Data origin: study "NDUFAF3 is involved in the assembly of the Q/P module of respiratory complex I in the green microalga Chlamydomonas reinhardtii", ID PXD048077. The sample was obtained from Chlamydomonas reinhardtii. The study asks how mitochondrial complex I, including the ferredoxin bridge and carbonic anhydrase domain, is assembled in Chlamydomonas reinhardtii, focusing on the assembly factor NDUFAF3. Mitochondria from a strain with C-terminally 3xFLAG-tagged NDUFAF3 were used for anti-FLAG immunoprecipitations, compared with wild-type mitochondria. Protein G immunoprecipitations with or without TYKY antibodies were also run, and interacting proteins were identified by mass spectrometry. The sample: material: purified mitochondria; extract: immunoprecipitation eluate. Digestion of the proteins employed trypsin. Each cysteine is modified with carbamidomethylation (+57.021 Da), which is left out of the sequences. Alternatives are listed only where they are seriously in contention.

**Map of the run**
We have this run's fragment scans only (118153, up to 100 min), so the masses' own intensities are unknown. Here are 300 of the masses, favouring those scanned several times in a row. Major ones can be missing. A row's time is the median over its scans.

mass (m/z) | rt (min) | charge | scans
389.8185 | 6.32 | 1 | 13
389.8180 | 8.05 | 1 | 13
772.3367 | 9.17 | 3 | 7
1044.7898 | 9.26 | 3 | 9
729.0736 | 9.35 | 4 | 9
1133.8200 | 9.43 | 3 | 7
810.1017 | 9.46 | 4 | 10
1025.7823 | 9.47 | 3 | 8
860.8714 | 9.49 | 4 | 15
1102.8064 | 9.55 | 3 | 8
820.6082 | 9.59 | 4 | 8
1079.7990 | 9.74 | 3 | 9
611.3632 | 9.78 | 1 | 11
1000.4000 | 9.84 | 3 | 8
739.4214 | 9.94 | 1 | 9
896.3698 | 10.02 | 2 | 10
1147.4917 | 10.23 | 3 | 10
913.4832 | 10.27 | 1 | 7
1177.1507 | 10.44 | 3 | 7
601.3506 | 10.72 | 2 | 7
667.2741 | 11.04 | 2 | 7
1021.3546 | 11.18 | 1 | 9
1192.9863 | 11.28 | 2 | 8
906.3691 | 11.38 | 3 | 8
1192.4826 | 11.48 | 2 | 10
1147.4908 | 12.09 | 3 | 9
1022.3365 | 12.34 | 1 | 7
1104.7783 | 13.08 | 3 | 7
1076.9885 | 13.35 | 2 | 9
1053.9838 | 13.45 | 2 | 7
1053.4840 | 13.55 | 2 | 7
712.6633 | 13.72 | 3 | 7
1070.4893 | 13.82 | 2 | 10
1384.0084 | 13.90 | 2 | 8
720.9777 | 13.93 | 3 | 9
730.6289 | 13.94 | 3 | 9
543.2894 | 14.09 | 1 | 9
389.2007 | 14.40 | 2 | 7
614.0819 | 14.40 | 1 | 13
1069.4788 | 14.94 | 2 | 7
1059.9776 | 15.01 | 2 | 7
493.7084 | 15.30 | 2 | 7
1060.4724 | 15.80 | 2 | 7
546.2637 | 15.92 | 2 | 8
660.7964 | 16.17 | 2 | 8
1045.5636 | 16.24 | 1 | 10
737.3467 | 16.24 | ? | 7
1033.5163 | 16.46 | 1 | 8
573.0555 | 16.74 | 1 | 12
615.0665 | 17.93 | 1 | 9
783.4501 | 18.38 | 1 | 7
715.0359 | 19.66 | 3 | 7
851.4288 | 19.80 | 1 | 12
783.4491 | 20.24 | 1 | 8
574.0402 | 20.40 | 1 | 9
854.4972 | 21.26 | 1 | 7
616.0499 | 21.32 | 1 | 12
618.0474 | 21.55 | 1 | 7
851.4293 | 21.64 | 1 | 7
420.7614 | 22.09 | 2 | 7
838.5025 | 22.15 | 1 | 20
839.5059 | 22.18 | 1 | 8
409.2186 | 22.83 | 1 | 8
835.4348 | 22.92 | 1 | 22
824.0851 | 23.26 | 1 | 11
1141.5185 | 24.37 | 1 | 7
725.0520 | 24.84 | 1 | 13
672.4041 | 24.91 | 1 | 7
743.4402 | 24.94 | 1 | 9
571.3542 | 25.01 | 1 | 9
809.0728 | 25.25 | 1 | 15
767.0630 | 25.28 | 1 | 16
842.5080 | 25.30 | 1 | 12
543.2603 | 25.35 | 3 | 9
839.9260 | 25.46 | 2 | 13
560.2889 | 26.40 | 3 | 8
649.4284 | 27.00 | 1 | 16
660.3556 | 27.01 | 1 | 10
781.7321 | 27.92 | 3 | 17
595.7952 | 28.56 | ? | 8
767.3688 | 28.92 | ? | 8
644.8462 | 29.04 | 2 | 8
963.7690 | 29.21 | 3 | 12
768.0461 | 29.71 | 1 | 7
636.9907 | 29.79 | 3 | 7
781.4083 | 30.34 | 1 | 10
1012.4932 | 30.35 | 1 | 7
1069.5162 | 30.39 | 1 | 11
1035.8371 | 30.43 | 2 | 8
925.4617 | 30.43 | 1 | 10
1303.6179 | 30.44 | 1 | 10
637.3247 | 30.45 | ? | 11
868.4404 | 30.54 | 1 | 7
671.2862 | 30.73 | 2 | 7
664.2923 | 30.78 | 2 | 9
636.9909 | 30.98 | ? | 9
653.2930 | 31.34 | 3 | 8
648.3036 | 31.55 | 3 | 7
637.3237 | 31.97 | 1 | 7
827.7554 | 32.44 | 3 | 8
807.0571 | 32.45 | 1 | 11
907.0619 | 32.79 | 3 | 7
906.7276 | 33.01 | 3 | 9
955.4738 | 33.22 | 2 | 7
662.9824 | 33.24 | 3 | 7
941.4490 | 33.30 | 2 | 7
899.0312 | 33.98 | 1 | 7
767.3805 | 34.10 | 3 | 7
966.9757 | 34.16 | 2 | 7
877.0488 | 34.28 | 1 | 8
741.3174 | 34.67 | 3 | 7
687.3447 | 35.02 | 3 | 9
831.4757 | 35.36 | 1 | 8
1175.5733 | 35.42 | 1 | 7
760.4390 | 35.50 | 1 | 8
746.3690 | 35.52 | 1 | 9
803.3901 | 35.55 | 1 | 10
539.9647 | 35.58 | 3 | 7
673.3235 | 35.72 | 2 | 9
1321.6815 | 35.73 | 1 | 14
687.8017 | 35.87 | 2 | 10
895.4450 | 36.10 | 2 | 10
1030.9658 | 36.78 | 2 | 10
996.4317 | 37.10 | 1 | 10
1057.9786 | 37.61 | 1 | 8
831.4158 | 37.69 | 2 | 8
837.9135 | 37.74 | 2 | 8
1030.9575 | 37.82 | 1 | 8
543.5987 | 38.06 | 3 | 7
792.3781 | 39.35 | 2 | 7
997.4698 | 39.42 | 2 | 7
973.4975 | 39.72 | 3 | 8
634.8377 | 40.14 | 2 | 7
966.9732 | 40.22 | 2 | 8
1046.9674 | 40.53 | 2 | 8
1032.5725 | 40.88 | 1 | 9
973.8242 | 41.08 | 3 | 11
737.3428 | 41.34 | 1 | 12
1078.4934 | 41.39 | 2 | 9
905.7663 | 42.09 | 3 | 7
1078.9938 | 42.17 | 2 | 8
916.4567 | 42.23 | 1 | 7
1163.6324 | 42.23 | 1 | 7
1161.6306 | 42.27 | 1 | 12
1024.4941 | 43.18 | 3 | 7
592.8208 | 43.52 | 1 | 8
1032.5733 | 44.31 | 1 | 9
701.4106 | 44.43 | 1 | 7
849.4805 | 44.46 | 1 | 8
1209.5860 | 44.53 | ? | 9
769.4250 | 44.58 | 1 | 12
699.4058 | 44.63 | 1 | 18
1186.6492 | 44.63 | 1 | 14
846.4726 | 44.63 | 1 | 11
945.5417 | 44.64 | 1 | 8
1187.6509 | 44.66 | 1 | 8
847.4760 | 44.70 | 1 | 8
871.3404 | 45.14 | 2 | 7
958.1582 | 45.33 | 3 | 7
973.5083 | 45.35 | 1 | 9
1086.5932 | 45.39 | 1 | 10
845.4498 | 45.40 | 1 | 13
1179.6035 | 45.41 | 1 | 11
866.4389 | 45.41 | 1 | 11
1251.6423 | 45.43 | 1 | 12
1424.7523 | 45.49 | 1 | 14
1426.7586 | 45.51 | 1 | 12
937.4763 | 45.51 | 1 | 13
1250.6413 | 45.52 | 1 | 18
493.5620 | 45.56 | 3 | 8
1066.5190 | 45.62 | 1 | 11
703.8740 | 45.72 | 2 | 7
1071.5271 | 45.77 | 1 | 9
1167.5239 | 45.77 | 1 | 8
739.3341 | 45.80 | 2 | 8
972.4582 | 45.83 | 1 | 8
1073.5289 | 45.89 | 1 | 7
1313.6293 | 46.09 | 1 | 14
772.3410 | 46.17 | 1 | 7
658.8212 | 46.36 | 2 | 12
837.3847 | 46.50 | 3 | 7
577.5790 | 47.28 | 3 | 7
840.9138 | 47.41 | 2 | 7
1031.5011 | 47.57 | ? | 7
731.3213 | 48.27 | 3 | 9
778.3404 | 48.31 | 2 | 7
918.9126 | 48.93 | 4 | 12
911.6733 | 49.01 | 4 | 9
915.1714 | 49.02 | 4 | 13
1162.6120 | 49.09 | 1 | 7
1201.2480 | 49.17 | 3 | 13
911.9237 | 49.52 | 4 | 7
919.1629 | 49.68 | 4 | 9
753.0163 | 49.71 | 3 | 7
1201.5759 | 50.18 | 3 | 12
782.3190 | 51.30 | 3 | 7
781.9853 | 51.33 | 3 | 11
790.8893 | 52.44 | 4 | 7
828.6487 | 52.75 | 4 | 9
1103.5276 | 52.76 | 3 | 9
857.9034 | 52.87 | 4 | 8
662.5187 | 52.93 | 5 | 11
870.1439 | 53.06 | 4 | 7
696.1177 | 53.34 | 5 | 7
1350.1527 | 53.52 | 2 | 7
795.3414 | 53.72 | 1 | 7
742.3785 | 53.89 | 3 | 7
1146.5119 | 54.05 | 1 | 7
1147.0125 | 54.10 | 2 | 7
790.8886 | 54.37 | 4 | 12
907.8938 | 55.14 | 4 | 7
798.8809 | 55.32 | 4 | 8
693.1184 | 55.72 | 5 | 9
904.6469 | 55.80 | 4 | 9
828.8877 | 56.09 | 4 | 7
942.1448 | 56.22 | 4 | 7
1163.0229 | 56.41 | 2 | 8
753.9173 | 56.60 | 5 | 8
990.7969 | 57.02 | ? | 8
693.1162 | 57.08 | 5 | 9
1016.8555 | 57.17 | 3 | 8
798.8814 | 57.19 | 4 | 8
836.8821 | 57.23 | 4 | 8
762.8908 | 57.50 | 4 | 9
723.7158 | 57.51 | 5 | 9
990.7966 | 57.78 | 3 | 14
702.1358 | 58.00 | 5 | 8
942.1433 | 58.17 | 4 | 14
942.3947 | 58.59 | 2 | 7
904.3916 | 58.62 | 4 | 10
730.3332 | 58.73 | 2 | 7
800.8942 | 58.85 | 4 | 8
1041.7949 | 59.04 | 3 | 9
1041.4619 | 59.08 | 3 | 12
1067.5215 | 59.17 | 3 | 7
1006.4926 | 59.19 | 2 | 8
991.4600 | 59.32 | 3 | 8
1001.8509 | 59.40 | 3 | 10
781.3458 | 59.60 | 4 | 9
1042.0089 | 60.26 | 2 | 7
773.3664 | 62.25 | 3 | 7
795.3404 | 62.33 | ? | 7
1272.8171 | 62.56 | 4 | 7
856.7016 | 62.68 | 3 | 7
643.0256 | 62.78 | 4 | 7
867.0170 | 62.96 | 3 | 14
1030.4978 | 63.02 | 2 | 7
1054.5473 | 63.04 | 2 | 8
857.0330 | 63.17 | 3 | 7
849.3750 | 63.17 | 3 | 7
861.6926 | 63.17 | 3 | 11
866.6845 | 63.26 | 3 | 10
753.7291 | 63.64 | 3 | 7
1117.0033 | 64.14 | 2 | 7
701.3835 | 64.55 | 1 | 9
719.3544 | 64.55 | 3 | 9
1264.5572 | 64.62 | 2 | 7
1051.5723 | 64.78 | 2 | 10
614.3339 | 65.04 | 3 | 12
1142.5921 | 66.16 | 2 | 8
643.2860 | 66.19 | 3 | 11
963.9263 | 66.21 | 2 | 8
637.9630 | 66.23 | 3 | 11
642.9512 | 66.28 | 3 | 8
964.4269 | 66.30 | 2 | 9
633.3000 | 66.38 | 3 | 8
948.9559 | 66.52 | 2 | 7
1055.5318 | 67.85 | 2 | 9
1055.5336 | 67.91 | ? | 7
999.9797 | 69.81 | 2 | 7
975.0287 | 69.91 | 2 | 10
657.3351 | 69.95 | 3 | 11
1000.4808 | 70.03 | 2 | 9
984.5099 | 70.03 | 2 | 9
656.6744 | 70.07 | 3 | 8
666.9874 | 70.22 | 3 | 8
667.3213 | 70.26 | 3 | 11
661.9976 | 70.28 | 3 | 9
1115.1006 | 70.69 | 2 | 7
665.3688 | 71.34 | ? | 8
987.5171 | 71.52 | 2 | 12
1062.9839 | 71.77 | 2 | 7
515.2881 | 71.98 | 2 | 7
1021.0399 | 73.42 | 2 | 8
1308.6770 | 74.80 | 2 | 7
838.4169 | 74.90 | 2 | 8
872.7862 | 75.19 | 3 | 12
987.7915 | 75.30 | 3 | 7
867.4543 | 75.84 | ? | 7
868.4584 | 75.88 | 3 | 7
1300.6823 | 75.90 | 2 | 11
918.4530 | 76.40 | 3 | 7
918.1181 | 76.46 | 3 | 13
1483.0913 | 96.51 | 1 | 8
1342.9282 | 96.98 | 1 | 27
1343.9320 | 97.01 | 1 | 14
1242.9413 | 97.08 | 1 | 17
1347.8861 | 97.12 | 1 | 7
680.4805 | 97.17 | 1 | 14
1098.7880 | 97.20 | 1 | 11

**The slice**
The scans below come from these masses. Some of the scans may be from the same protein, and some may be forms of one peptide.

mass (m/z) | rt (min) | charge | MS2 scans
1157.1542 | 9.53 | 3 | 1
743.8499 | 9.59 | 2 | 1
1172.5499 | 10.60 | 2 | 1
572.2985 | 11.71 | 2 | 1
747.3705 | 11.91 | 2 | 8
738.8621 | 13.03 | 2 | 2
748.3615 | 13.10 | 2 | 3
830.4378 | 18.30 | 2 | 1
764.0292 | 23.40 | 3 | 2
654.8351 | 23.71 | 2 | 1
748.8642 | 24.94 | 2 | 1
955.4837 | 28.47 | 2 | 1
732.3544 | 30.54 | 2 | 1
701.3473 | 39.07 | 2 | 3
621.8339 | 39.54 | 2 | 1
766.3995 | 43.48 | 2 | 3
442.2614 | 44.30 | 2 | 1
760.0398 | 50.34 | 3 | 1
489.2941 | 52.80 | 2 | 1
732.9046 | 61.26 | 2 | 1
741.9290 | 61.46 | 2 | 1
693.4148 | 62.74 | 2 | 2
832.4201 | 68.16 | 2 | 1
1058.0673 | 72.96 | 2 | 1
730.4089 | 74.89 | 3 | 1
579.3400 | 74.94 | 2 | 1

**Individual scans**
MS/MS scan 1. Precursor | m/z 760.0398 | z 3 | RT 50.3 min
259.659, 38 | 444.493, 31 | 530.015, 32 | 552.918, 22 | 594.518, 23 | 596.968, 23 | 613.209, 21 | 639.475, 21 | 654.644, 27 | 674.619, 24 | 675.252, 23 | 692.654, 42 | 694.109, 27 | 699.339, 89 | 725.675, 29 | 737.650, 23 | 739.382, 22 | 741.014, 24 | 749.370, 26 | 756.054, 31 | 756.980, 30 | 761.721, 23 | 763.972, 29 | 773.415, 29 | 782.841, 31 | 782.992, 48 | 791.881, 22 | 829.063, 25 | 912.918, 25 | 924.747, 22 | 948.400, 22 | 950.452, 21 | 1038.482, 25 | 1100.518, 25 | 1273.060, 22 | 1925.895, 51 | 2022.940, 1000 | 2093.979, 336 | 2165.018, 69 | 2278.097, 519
Top candidate: LAAPTGNDGATKAEFDAMVEAAK - 0.60 / something unlisted - 0.40
Protein: Nucleoside diphosphate kinase 6 (CHLRE_16g654300v5, Q69B19), if the peptide is right
Peak assignments: 912.918 [y18^2], 1038.482 [y21-18^2], 1925.895 [y19], 2022.940 [y20], 2093.979 [y21], 2165.018 [y22], 2278.097 [precursor]

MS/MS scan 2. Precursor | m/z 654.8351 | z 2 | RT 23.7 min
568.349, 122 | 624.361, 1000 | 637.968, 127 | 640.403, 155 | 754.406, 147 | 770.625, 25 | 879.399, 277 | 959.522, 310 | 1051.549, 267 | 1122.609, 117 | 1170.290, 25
Top candidate: DAAGQLEGHLAAR - 0.90
Protein: Uncharacterized protein (CHLRE_03g143807v5, A0A2K3DV03)
Peak assignments: 624.361 [y6], 879.399 [b9], 1051.549 [y10], 1122.609 [y11]

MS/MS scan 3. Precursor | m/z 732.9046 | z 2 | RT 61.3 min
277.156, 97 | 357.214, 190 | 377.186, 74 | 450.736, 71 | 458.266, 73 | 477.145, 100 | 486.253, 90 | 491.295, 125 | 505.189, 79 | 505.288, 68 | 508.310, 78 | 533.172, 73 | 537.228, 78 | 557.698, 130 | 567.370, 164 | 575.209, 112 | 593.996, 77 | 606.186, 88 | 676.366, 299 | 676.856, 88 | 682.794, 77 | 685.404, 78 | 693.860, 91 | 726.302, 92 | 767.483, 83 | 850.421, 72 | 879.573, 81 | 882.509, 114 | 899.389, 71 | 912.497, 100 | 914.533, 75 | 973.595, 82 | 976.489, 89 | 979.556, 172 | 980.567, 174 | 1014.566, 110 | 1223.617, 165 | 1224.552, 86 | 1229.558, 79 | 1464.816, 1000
Top candidate: LKDEPVFLAFASK - 0.90
Protein: Eukaryotic translation initiation factor 3 subunit C (CHLRE_04g217550v5, A0A2K3DTD5)
Peak assignments: 357.214 [b3], 486.253 [b4], 676.366 [y12^2], 882.509 [y8], 979.556 [y9], 980.567 [y9 iso1], 1223.617 [y11]

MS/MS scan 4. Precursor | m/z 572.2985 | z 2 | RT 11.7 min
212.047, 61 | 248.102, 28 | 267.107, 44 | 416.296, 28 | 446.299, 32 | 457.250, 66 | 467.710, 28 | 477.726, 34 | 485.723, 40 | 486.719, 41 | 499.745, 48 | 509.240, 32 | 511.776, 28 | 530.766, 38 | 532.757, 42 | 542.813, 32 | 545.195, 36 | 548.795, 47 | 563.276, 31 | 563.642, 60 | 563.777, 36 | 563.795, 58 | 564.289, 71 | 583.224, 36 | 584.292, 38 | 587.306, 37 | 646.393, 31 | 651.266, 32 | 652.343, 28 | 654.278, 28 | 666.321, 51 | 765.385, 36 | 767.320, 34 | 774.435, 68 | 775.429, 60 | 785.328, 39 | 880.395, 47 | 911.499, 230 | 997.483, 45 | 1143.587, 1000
Top candidate: MTHEQASLVK - 0.99
Protein: Acyl-CoA oxidase (CHLRE_16g695100v5, A0A2K3CS90)
Peak assignments: 446.299 [y4], 767.320 [b7-18], 774.435 [y7], 785.328 [b7], 880.395 [b8-18], 911.499 [y8], 997.483 [b9], 1143.587 [precursor]

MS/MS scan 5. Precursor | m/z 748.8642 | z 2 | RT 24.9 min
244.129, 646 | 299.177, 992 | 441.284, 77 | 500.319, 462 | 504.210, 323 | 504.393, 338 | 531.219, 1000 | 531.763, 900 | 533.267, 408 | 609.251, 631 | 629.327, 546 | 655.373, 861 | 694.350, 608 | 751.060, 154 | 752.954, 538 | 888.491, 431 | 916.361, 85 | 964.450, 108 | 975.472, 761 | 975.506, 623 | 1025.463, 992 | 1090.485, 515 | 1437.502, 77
Top candidate: DKYDSLELTQER - 0.90
Protein: Mitochondrial import inner membrane translocase subunit Tim21 (CHLRE_09g405550v5, A0A2K3DF96)
Peak assignments: 244.129 [b2], 504.210 [b4-18], 533.267 [y4], 609.251 [b5], 629.327 [y5-17], 964.450 [b8], 975.506 [y8]

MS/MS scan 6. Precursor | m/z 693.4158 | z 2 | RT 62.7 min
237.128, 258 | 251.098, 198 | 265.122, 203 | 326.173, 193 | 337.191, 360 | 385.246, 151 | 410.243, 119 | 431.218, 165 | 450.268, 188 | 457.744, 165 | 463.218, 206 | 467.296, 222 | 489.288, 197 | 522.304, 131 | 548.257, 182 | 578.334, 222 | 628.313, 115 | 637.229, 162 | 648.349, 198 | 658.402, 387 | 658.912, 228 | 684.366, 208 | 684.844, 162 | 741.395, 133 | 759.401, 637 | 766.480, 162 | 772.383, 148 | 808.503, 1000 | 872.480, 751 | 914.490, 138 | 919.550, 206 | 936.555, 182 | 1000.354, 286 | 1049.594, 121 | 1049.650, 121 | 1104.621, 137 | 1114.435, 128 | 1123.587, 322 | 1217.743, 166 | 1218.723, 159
Top candidate: APPALQPPLAALAR - 0.90
Protein: Acyl-coenzyme A oxidase (CHLRE_16g687350v5, A0A2K3CUM5)
Peak assignments: 337.191 [b4], 410.243 [int(PALQ)], 450.268 [b5], 578.334 [b6], 808.503 [y8], 919.550 [y9-17], 936.555 [y9], 1049.650 [y10], 1217.743 [y12]

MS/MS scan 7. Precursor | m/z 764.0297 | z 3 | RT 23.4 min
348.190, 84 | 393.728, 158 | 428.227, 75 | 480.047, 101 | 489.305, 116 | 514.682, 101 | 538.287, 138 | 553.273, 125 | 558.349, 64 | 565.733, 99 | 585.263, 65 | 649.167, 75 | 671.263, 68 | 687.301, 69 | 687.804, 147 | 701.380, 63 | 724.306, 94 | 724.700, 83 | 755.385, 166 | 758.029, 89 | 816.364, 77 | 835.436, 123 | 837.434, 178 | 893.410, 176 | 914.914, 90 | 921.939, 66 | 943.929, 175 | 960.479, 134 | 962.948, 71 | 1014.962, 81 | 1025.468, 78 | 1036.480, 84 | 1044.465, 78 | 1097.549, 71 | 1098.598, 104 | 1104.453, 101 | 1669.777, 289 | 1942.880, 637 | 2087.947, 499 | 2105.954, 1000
Top candidate: ALYGTDGTQNATHGSDSPISAAR - 0.90
Protein: Nucleoside diphosphate kinase 6 (CHLRE_16g654300v5, Q69B19)
Peak assignments: 348.190 [b3], 758.029 [precursor-18^3], 943.929 [b19^2], 960.479 [y10], 962.948 [y20-18^2], 1044.465 [y21-18^2], 1097.549 [y11], 1669.777 [y17], 1942.880 [y20], 2087.947 [y21-18], 2105.954 [y21]

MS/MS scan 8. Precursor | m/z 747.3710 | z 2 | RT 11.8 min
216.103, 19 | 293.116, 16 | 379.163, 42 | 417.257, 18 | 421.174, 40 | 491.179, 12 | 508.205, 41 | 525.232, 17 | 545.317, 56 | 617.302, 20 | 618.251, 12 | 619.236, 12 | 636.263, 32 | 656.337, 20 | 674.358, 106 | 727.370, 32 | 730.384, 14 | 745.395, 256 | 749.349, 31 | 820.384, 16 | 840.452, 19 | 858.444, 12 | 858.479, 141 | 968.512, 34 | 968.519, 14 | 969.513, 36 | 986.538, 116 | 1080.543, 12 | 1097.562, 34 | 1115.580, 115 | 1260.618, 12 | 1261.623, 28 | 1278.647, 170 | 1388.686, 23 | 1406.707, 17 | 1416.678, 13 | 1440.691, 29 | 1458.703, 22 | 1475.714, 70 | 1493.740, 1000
Top candidate: SQYEQLAEQNRK - 0.99
Peak assignments: 293.116 [int(YE)], 379.163 [b3], 417.257 [y3], 421.174 [int(QYE)], 491.179 [b4-17], 508.205 [b4], 545.317 [y4], 618.251 [b5-18], 619.236 [b5-17], 636.263 [b5], 674.358 [y5], 745.395 [y6], 749.349 [b6], 820.384 [b7], 858.479 [y7], 968.519 [y8-18], 969.513 [y8-17], 986.538 [y8], 1097.562 [y9-18], 1115.580 [y9], 1261.623 [y10-17], 1278.647 [y10], 1388.686 [y11-18], 1406.707 [y11], 1493.740 [precursor]

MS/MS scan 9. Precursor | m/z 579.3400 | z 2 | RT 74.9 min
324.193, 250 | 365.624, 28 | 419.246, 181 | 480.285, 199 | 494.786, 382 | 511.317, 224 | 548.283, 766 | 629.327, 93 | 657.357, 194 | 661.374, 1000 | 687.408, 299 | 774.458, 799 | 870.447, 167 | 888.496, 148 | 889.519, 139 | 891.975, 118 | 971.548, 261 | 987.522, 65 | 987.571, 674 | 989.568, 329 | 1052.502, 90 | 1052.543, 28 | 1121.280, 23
Top candidate: AVVNLLEMLR - 0.99
Protein: Eukaryotic translation initiation factor 3 subunit C (CHLRE_04g217550v5, A0A2K3DTD5)
Peak assignments: 419.246 [y3], 480.285 [b5-17], 661.374 [y5], 774.458 [y6], 888.496 [y7], 987.571 [y8]

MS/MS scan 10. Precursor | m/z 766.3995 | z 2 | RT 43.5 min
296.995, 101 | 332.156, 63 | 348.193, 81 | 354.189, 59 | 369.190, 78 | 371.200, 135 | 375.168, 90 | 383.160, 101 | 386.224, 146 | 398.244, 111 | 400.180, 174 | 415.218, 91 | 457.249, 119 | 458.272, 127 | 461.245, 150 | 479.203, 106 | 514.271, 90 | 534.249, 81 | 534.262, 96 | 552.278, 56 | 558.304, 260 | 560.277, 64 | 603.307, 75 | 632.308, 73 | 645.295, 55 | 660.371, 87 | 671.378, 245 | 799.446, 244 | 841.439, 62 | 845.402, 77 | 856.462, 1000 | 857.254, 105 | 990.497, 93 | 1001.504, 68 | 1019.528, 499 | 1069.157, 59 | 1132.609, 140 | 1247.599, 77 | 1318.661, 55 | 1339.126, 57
Top candidate: AAAADLYGQLTAGGPR - 0.99
Protein: Acyl-coenzyme A oxidase (CHLRE_16g687350v5, A0A2K3CUM5)
Peak assignments: 369.190 [y4-17], 400.180 [b5], 457.249 [y5], 558.304 [y6], 671.378 [y7], 799.446 [y8], 856.462 [y9], 1001.504 [y10-18], 1019.528 [y10], 1132.609 [y11], 1318.661 [y13]

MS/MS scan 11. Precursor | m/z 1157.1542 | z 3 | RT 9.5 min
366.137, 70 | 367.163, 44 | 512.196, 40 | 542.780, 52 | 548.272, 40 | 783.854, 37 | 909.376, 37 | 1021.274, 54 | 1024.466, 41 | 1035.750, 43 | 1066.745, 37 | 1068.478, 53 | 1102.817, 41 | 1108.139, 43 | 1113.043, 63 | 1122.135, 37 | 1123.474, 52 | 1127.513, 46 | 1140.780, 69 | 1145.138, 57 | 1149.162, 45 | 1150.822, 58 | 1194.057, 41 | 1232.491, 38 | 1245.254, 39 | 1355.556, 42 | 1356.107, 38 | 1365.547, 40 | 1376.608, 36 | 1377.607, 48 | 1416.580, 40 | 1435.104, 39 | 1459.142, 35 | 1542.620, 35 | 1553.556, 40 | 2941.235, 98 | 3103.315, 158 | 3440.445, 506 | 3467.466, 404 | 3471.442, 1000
Top candidate: unassigned

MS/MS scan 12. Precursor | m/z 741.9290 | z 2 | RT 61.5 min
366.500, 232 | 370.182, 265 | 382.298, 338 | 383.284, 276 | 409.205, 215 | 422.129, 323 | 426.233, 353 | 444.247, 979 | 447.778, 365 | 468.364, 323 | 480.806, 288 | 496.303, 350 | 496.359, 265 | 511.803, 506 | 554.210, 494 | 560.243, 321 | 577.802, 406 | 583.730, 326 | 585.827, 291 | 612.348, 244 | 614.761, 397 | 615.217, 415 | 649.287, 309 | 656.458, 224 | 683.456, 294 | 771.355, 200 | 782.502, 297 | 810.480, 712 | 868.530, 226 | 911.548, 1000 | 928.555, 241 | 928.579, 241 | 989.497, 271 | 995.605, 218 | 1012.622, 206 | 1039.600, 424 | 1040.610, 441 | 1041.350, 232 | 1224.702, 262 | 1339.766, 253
Top candidate: RLLIWQTQPSLQ - 0.90
Protein: Uncharacterized protein (CHLRE_17g721300v5, A8J6F2)
Peak assignments: 383.284 [b3], 426.233 [y4-18], 444.247 [y4], 468.364 [a4], 496.359 [b4], 612.348 [b10^2], 911.548 [b7], 1039.600 [b8], 1040.610 [b8 iso1]

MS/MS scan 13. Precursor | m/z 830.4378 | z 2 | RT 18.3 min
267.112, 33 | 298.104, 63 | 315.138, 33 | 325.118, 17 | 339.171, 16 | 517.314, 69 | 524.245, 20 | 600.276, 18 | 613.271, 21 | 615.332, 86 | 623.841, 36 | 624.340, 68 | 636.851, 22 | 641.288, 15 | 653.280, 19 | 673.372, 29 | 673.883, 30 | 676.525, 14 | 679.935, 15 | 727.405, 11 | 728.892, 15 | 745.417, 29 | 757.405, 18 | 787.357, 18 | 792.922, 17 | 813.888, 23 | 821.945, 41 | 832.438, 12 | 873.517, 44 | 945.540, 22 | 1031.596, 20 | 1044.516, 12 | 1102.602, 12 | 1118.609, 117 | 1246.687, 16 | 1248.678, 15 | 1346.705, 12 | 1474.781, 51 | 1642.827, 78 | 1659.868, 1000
Top candidate: GQEVQSSAKEVTQLR - 0.99
Peak assignments: 298.104 [b3-17], 517.314 [y4], 524.245 [b5-18], 615.332 [y11-17^2], 623.841 [y11^2], 673.372 [y12^2], 727.405 [y6-18], 728.892 [y13-18^2], 745.417 [y6], 787.357 [b8], 792.922 [y14-18^2], 873.517 [y7], 1031.596 [y9], 1044.516 [b10], 1118.609 [y10], 1246.687 [y11], 1474.781 [y13], 1659.868 [precursor]

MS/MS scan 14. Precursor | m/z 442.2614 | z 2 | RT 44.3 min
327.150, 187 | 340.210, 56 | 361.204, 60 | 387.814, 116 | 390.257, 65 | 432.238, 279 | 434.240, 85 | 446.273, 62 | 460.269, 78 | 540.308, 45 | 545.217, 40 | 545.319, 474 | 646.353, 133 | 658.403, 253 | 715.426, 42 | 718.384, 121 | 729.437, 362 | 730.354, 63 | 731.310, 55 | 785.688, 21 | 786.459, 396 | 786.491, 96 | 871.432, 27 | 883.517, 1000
Top candidate: PGAILAWR - 0.99
Protein: Nucleoside diphosphate kinase 6 (CHLRE_16g654300v5, Q69B19)
Peak assignments: 361.204 [y2], 432.238 [y3], 545.319 [y4], 658.403 [y5], 729.437 [y6], 786.459 [y7], 883.517 [precursor]

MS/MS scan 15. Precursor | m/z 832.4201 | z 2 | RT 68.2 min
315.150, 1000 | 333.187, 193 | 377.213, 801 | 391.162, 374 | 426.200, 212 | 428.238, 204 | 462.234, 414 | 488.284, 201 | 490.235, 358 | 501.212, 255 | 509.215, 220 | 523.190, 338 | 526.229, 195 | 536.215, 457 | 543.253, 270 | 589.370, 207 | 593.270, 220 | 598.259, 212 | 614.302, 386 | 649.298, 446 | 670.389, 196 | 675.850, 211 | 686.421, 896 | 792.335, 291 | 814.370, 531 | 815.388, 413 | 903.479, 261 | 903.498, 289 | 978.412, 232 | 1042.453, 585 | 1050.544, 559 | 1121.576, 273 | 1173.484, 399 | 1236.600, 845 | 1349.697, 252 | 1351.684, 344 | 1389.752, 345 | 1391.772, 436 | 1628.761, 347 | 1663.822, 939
Top candidate: WQIDAGCFPLVTTR - 0.99
Protein: Flagellar radial spoke protein 5 (RSP5, Q27YU7)
Peak assignments: 315.150 [b2], 377.213 [y3], 526.229 [b4-17], 543.253 [b4], 589.370 [y5], 614.302 [b5], 686.421 [y6], 978.412 [b8], 1050.544 [y9], 1121.576 [y10], 1236.600 [y11], 1349.697 [y12], 1663.822 [precursor]
Likely interfering peptide: FDAGVMETYLDDMR (2+), giving 391.162 [b4], 536.215 [y4], 649.298 [y5], 1042.453 [y8]

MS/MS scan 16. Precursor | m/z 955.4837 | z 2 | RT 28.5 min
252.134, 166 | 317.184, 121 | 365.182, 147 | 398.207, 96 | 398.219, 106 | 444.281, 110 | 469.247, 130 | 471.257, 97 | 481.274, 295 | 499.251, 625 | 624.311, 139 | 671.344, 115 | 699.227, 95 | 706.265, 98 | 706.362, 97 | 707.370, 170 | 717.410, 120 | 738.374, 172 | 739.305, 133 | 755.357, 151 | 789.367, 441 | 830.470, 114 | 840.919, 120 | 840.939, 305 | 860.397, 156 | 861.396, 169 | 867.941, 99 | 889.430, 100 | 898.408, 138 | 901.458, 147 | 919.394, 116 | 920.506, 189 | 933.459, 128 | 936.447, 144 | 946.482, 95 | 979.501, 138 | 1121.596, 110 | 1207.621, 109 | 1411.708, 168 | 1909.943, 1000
Top candidate: GTAPATPAAGALAAPGGTACAR - 0.90
Protein: Acyl-coenzyme A oxidase (CHLRE_16g687350v5, A0A2K3CUM5)
Peak assignments: 398.207 [b5], 471.257 [a6], 481.274 [int(PAAGAL)], 499.251 [b6], 706.362 [y16^2], 738.374 [b9], 789.367 [y8], 840.919 [y19^2], 860.397 [y9], 861.396 [y9 iso1], 867.941 [y20-17^2], 946.482 [precursor-18^2], 1121.596 [b14], 1411.708 [y16], 1909.943 [precursor]

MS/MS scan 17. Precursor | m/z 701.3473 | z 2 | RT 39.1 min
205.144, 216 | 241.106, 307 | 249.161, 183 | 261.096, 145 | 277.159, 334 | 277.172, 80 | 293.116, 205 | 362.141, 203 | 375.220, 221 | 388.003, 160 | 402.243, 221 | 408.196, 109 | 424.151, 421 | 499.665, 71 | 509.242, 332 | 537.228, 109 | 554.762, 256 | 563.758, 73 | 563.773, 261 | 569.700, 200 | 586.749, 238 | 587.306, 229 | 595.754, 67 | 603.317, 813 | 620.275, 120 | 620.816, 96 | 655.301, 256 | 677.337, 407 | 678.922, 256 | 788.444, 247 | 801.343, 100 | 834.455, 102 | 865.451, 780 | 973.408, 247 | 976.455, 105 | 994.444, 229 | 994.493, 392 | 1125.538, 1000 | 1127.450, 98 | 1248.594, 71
Top candidate: YIMEYVTQQAR - 0.90
Protein: Acyl-coenzyme A oxidase (CHLRE_16g687350v5, A0A2K3CUM5)
Peak assignments: 249.161 [a2], 277.159 [b2], 408.196 [b3], 424.151 [int(MEY)], 509.242 [a4], 537.228 [b4], 554.762 [y9-17^2], 603.317 [y5], 865.451 [y7], 994.493 [y8], 1125.538 [y9]

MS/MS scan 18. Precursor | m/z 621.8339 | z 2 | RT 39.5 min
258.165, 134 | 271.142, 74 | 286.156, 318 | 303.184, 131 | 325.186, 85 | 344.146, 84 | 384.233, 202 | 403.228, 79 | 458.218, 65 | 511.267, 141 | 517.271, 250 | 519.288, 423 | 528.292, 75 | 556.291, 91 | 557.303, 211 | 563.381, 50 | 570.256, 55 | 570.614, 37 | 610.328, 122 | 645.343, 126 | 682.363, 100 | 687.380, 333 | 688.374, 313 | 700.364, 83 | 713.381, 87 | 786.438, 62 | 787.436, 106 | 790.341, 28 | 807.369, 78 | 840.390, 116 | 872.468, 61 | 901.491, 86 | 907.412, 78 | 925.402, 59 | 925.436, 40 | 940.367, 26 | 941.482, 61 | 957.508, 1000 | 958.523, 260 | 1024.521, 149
Top candidate: VWGNVVANVER - 0.99
Protein: Eukaryotic translation initiation factor 3 subunit C (CHLRE_04g217550v5, A0A2K3DTD5)
Peak assignments: 258.165 [a2], 286.156 [b2], 403.228 [y3], 517.271 [y4], 528.292 [a5], 556.291 [b5], 687.380 [y6], 786.438 [y7], 957.508 [y9]

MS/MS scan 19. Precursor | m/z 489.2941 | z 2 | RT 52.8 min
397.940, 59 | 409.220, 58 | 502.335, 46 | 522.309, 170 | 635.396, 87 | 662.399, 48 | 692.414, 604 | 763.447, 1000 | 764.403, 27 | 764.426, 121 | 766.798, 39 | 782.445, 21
Top candidate: TLAGLLAYR - 0.99
Protein: Acyl-coenzyme A oxidase (CHLRE_16g687350v5, A0A2K3CUM5)
Peak assignments: 409.220 [y3], 522.309 [y4], 635.396 [y5], 692.414 [y6], 763.447 [y7]

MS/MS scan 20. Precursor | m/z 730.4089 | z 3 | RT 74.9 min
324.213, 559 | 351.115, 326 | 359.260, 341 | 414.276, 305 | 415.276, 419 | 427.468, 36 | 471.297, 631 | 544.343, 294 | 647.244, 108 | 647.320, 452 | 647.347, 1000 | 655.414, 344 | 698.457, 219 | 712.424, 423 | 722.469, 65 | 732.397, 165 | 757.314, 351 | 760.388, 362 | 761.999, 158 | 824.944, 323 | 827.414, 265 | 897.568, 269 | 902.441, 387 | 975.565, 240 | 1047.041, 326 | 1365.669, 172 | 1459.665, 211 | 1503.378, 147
Top candidate: AEFPHPLVPSFAALGLAGGPIK - 0.60 / something unlisted - 0.40
Protein: Acyl-CoA oxidase (CHLRE_16g695100v5, A0A2K3CS90), if the peptide is right
Peak assignments: 414.276 [y4], 471.297 [y5], 647.347 [b12^2], 655.414 [y7], 712.424 [y8]

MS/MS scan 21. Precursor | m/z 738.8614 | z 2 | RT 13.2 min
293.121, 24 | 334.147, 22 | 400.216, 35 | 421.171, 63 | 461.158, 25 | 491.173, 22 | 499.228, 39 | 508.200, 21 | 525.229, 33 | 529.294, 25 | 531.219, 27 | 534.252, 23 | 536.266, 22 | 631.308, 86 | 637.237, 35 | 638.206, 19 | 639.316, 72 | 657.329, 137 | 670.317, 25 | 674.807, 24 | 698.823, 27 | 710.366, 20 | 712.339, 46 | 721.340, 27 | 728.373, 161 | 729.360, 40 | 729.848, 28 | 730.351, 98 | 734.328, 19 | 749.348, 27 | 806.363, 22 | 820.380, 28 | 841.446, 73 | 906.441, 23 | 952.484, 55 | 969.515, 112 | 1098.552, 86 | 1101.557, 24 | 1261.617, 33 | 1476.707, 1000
Against scan 8, this peptide measures about 17.02 Da lighter. The peaks in common include scan 8's b4, b6 and b7. Moved by the same mass: that scan's y5 to 657.329, y6 to 728.373, y7 to 841.446, y8 to 969.515, y9 to 1098.552.
Top candidate: SQYEQLAEQN[-17.0265]RK - 0.50 / SQYEQLAEQ[-17.0265]NRK - 0.20 / something unlisted - 0.30
Same sequence; the site is what is uncertain.
Peak assignments under the best match: 421.171 [int(QYE)], 491.173 [b4-17], 508.200 [b4], 534.252 [int(YEQL)], 631.308 [y10^2], 639.316 [y5-18], 657.329 [y5], 710.366 [y6-18], 728.373 [y6], 729.848 [precursor-18^2], 730.351 [precursor-17^2], 749.348 [b6], 820.380 [b7], 841.446 [y7], 952.484 [y8-17], 969.515 [y8], 1098.552 [y9], 1261.617 [y10], 1476.707 [precursor]

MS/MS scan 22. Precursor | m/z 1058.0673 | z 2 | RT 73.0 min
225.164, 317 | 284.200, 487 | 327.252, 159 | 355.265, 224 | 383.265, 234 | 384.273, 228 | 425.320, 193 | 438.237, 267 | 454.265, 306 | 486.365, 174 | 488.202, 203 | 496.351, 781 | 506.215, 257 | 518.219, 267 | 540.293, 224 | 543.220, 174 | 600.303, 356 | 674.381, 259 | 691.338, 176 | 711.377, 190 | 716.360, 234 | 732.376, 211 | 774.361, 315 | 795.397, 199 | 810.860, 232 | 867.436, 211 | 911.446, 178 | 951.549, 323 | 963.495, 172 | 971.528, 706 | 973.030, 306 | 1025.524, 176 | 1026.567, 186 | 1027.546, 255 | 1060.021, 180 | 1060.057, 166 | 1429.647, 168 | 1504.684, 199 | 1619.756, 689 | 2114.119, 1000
Top candidate: VAVLIPADYAMPEAGSELLR - 0.60 / something unlisted - 0.40
Protein: Eukaryotic translation initiation factor 3 subunit C (CHLRE_04g217550v5, A0A2K3DTD5), if the peptide is right
Peak assignments: 383.265 [b4], 496.351 [b5], 674.381 [y6], 971.528 [y9], 1504.684 [y14-18], 1619.756 [y15]

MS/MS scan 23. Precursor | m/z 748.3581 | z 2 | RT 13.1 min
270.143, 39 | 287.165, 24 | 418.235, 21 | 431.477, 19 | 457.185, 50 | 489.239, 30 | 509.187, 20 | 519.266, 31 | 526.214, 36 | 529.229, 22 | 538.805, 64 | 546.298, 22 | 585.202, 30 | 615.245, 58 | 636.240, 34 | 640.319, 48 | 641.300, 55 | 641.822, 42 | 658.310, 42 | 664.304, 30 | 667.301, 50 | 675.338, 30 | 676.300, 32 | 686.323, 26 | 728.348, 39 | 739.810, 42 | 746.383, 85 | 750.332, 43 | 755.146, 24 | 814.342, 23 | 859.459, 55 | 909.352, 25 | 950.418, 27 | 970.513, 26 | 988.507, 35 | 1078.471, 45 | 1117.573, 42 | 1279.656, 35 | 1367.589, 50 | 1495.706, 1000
Top candidate: SQ[+0.9840]YEQLAEQN[+0.9840]RK - 0.65 / SQ[+0.9840]YEQLAEQNR[+0.9840]K - 0.25
Same sequence; the site is what is uncertain.
Peak assignments under the best match: 418.235 [y3], 509.187 [b4], 546.298 [y4], 640.319 [y10^2], 658.310 [y5-17], 675.338 [y5], 746.383 [y6], 750.332 [b6], 859.459 [y7], 950.418 [b8], 970.513 [y8-17], 1078.471 [b9], 1495.706 [precursor]

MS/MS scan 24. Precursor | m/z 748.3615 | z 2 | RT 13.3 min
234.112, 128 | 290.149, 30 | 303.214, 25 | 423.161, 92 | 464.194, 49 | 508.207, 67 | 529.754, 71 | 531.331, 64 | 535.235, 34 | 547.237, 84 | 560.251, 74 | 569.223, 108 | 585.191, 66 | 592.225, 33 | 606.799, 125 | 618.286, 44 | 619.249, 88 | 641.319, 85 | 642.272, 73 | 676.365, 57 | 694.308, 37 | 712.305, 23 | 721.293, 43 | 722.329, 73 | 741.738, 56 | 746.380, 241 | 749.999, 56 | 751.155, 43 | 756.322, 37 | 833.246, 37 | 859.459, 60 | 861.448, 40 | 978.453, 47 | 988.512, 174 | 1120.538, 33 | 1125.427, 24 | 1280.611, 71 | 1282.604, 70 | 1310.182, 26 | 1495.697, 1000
Compared with scan 8, the neutral mass is about 1.98 Da heavier. Recurring here: that scan's b4. Moved by the same mass: that scan's y8 to 988.512, y10 to 1280.611.
Top candidate: SQYEQ[+0.9840]LAEQN[+0.9840]RK - 0.50 / SQYEQ[+0.9840]LAEQ[+0.9840]NRK - 0.20 / something unlisted - 0.30
Same sequence; the site is what is uncertain.
Peak assignments under the best match: 303.214 [y2], 508.207 [b4], 746.380 [y6], 859.459 [y7], 988.512 [y8], 1280.611 [y10], 1495.697 [precursor]

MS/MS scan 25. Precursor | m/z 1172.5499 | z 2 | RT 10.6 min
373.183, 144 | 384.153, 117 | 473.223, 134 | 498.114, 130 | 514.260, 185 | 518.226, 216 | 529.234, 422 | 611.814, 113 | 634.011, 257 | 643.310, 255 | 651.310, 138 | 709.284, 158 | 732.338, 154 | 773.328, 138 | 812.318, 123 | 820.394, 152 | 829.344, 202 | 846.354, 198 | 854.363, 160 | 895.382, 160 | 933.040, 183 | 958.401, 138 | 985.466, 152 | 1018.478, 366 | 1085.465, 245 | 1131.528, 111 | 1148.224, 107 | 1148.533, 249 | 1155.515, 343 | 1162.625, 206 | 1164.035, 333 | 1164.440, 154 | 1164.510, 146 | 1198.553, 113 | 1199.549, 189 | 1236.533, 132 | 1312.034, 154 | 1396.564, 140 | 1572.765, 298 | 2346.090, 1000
Top candidate: SGQQQDQGQQLQAQSAEEQQK - 0.90
Protein: Heme O synthase (CHLRE_12g516350v5, A0A2K3D3S3)
Peak assignments: 384.153 [b4-17], 514.260 [y4-18], 529.234 [b5], 643.310 [y5-18], 732.338 [y6], 812.318 [b8-17], 829.344 [b8], 1018.478 [y9], 1085.465 [b10], 1164.035 [precursor-17^2], 1198.553 [b11], 1572.765 [y14]

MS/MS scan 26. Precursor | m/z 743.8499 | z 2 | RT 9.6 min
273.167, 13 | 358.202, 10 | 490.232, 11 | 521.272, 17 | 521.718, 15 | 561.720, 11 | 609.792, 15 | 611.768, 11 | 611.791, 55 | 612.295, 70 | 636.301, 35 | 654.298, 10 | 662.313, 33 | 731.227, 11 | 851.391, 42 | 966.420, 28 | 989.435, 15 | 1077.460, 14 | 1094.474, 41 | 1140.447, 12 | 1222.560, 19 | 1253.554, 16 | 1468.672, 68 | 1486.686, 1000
Top candidate: YTKQDGECGTLSK - 0.99
Peak assignments: 521.272 [b4], 561.720 [b10-18^2], 611.791 [y11^2], 612.295 [y11^2 iso1], 636.301 [b5], 662.313 [y12^2], 851.391 [y8], 966.420 [y9], 1077.460 [y10-17], 1094.474 [y10], 1140.447 [b10], 1222.560 [y11], 1253.554 [b11], 1486.686 [precursor]

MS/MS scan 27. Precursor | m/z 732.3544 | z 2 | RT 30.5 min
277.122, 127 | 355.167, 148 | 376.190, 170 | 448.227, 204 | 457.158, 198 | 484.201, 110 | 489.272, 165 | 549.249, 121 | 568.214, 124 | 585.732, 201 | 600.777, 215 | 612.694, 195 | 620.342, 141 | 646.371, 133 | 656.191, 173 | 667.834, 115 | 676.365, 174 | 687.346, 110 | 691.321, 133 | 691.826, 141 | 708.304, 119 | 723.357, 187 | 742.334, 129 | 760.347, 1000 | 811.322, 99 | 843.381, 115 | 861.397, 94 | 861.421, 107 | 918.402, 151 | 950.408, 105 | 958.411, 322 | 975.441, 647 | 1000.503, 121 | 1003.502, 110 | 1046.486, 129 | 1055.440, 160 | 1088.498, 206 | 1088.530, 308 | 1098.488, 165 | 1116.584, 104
Top candidate: EFVINTPNDEASK - 0.99
Protein: Acyl-coenzyme A oxidase (CHLRE_16g687350v5, A0A2K3CUM5)
Peak assignments: 277.122 [b2], 376.190 [b3], 489.272 [b4], 549.249 [y5], 667.834 [y12^2], 687.346 [b6-17], 723.357 [precursor-18^2], 742.334 [y7-18], 760.347 [y7], 843.381 [y8-18], 861.397 [y8], 958.411 [y9-17], 975.441 [y9], 1088.530 [y10]

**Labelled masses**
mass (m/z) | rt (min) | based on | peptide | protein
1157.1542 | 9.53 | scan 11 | not assigned | -
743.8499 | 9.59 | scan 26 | YTKQDGECGTLSK | -
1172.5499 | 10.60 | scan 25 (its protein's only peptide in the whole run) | SGQQQDQGQQLQAQSAEEQQK | Heme O synthase (A0A2K3D3S3) (rests on one peptide)
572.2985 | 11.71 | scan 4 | MTHEQASLVK | Acyl-CoA oxidase (A0A2K3CS90)
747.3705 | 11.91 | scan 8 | SQYEQLAEQNRK | -
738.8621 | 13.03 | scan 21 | SQYEQLAEQN[-17.0265]RK (uncertain) | -
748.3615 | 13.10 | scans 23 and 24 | SQ[+0.9840]YEQLAEQN[+0.9840]RK (site uncertain) | -
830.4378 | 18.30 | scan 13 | GQEVQSSAKEVTQLR | -
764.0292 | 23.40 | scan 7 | ALYGTDGTQNATHGSDSPISAAR | Nucleoside diphosphate kinase 6 (Q69B19)
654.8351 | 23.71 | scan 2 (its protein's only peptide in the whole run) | DAAGQLEGHLAAR | Uncharacterized protein (A0A2K3DV03) (rests on one peptide)
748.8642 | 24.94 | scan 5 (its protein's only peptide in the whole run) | DKYDSLELTQER | Mitochondrial import inner membrane translocase subunit Tim21 (A0A2K3DF96) (rests on one peptide)
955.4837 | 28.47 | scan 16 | GTAPATPAAGALAAPGGTACAR | Acyl-coenzyme A oxidase (A0A2K3CUM5)
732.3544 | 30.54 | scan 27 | EFVINTPNDEASK | Acyl-coenzyme A oxidase (A0A2K3CUM5)
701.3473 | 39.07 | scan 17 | YIMEYVTQQAR | Acyl-coenzyme A oxidase (A0A2K3CUM5)
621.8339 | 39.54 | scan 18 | VWGNVVANVER | Eukaryotic translation initiation factor 3 subunit C (A0A2K3DTD5)
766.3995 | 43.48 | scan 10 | AAAADLYGQLTAGGPR | Acyl-coenzyme A oxidase (A0A2K3CUM5)
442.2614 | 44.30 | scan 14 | PGAILAWR | Nucleoside diphosphate kinase 6 (Q69B19)
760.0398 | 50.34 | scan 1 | LAAPTGNDGATKAEFDAMVEAAK (uncertain) | Nucleoside diphosphate kinase 6 (Q69B19), if the peptide is right
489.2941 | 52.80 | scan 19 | TLAGLLAYR | Acyl-coenzyme A oxidase (A0A2K3CUM5)
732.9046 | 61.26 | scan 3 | LKDEPVFLAFASK | Eukaryotic translation initiation factor 3 subunit C (A0A2K3DTD5)
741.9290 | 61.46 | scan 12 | RLLIWQTQPSLQ | Uncharacterized protein (A8J6F2)
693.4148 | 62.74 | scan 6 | APPALQPPLAALAR | Acyl-coenzyme A oxidase (A0A2K3CUM5)
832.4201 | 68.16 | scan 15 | WQIDAGCFPLVTTR | RSP5
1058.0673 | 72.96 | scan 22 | VAVLIPADYAMPEAGSELLR (uncertain) | Eukaryotic translation initiation factor 3 subunit C (A0A2K3DTD5), if the peptide is right
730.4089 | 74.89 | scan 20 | AEFPHPLVPSFAALGLAGGPIK (uncertain) | Acyl-CoA oxidase (A0A2K3CS90), if the peptide is right
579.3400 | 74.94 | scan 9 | AVVNLLEMLR | Eukaryotic translation initiation factor 3 subunit C (A0A2K3DTD5)

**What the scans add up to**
- Scans 3, 9 and 18: 3 peptides of Eukaryotic translation initiation factor 3 subunit C (CHLRE_04g217550v5, A0A2K3DTD5). These scans cover residues 316-325, 357-367 and 390-402 of its 1198 residues. Scan 22 may belong here too.
- Scans 6, 10, 16, 17, 19 and 27: 6 peptides of Acyl-coenzyme A oxidase (CHLRE_16g687350v5, A0A2K3CUM5). These scans cover residues 180-192, 336-346, 453-483, 546-559 and 589-604 of its 632 residues.
- Scans 7 and 14: 2 peptides of Nucleoside diphosphate kinase 6 (CHLRE_16g654300v5, Q69B19). These scans cover residues 81-88 and 109-131 of its 586 residues. Scan 1 may belong here too.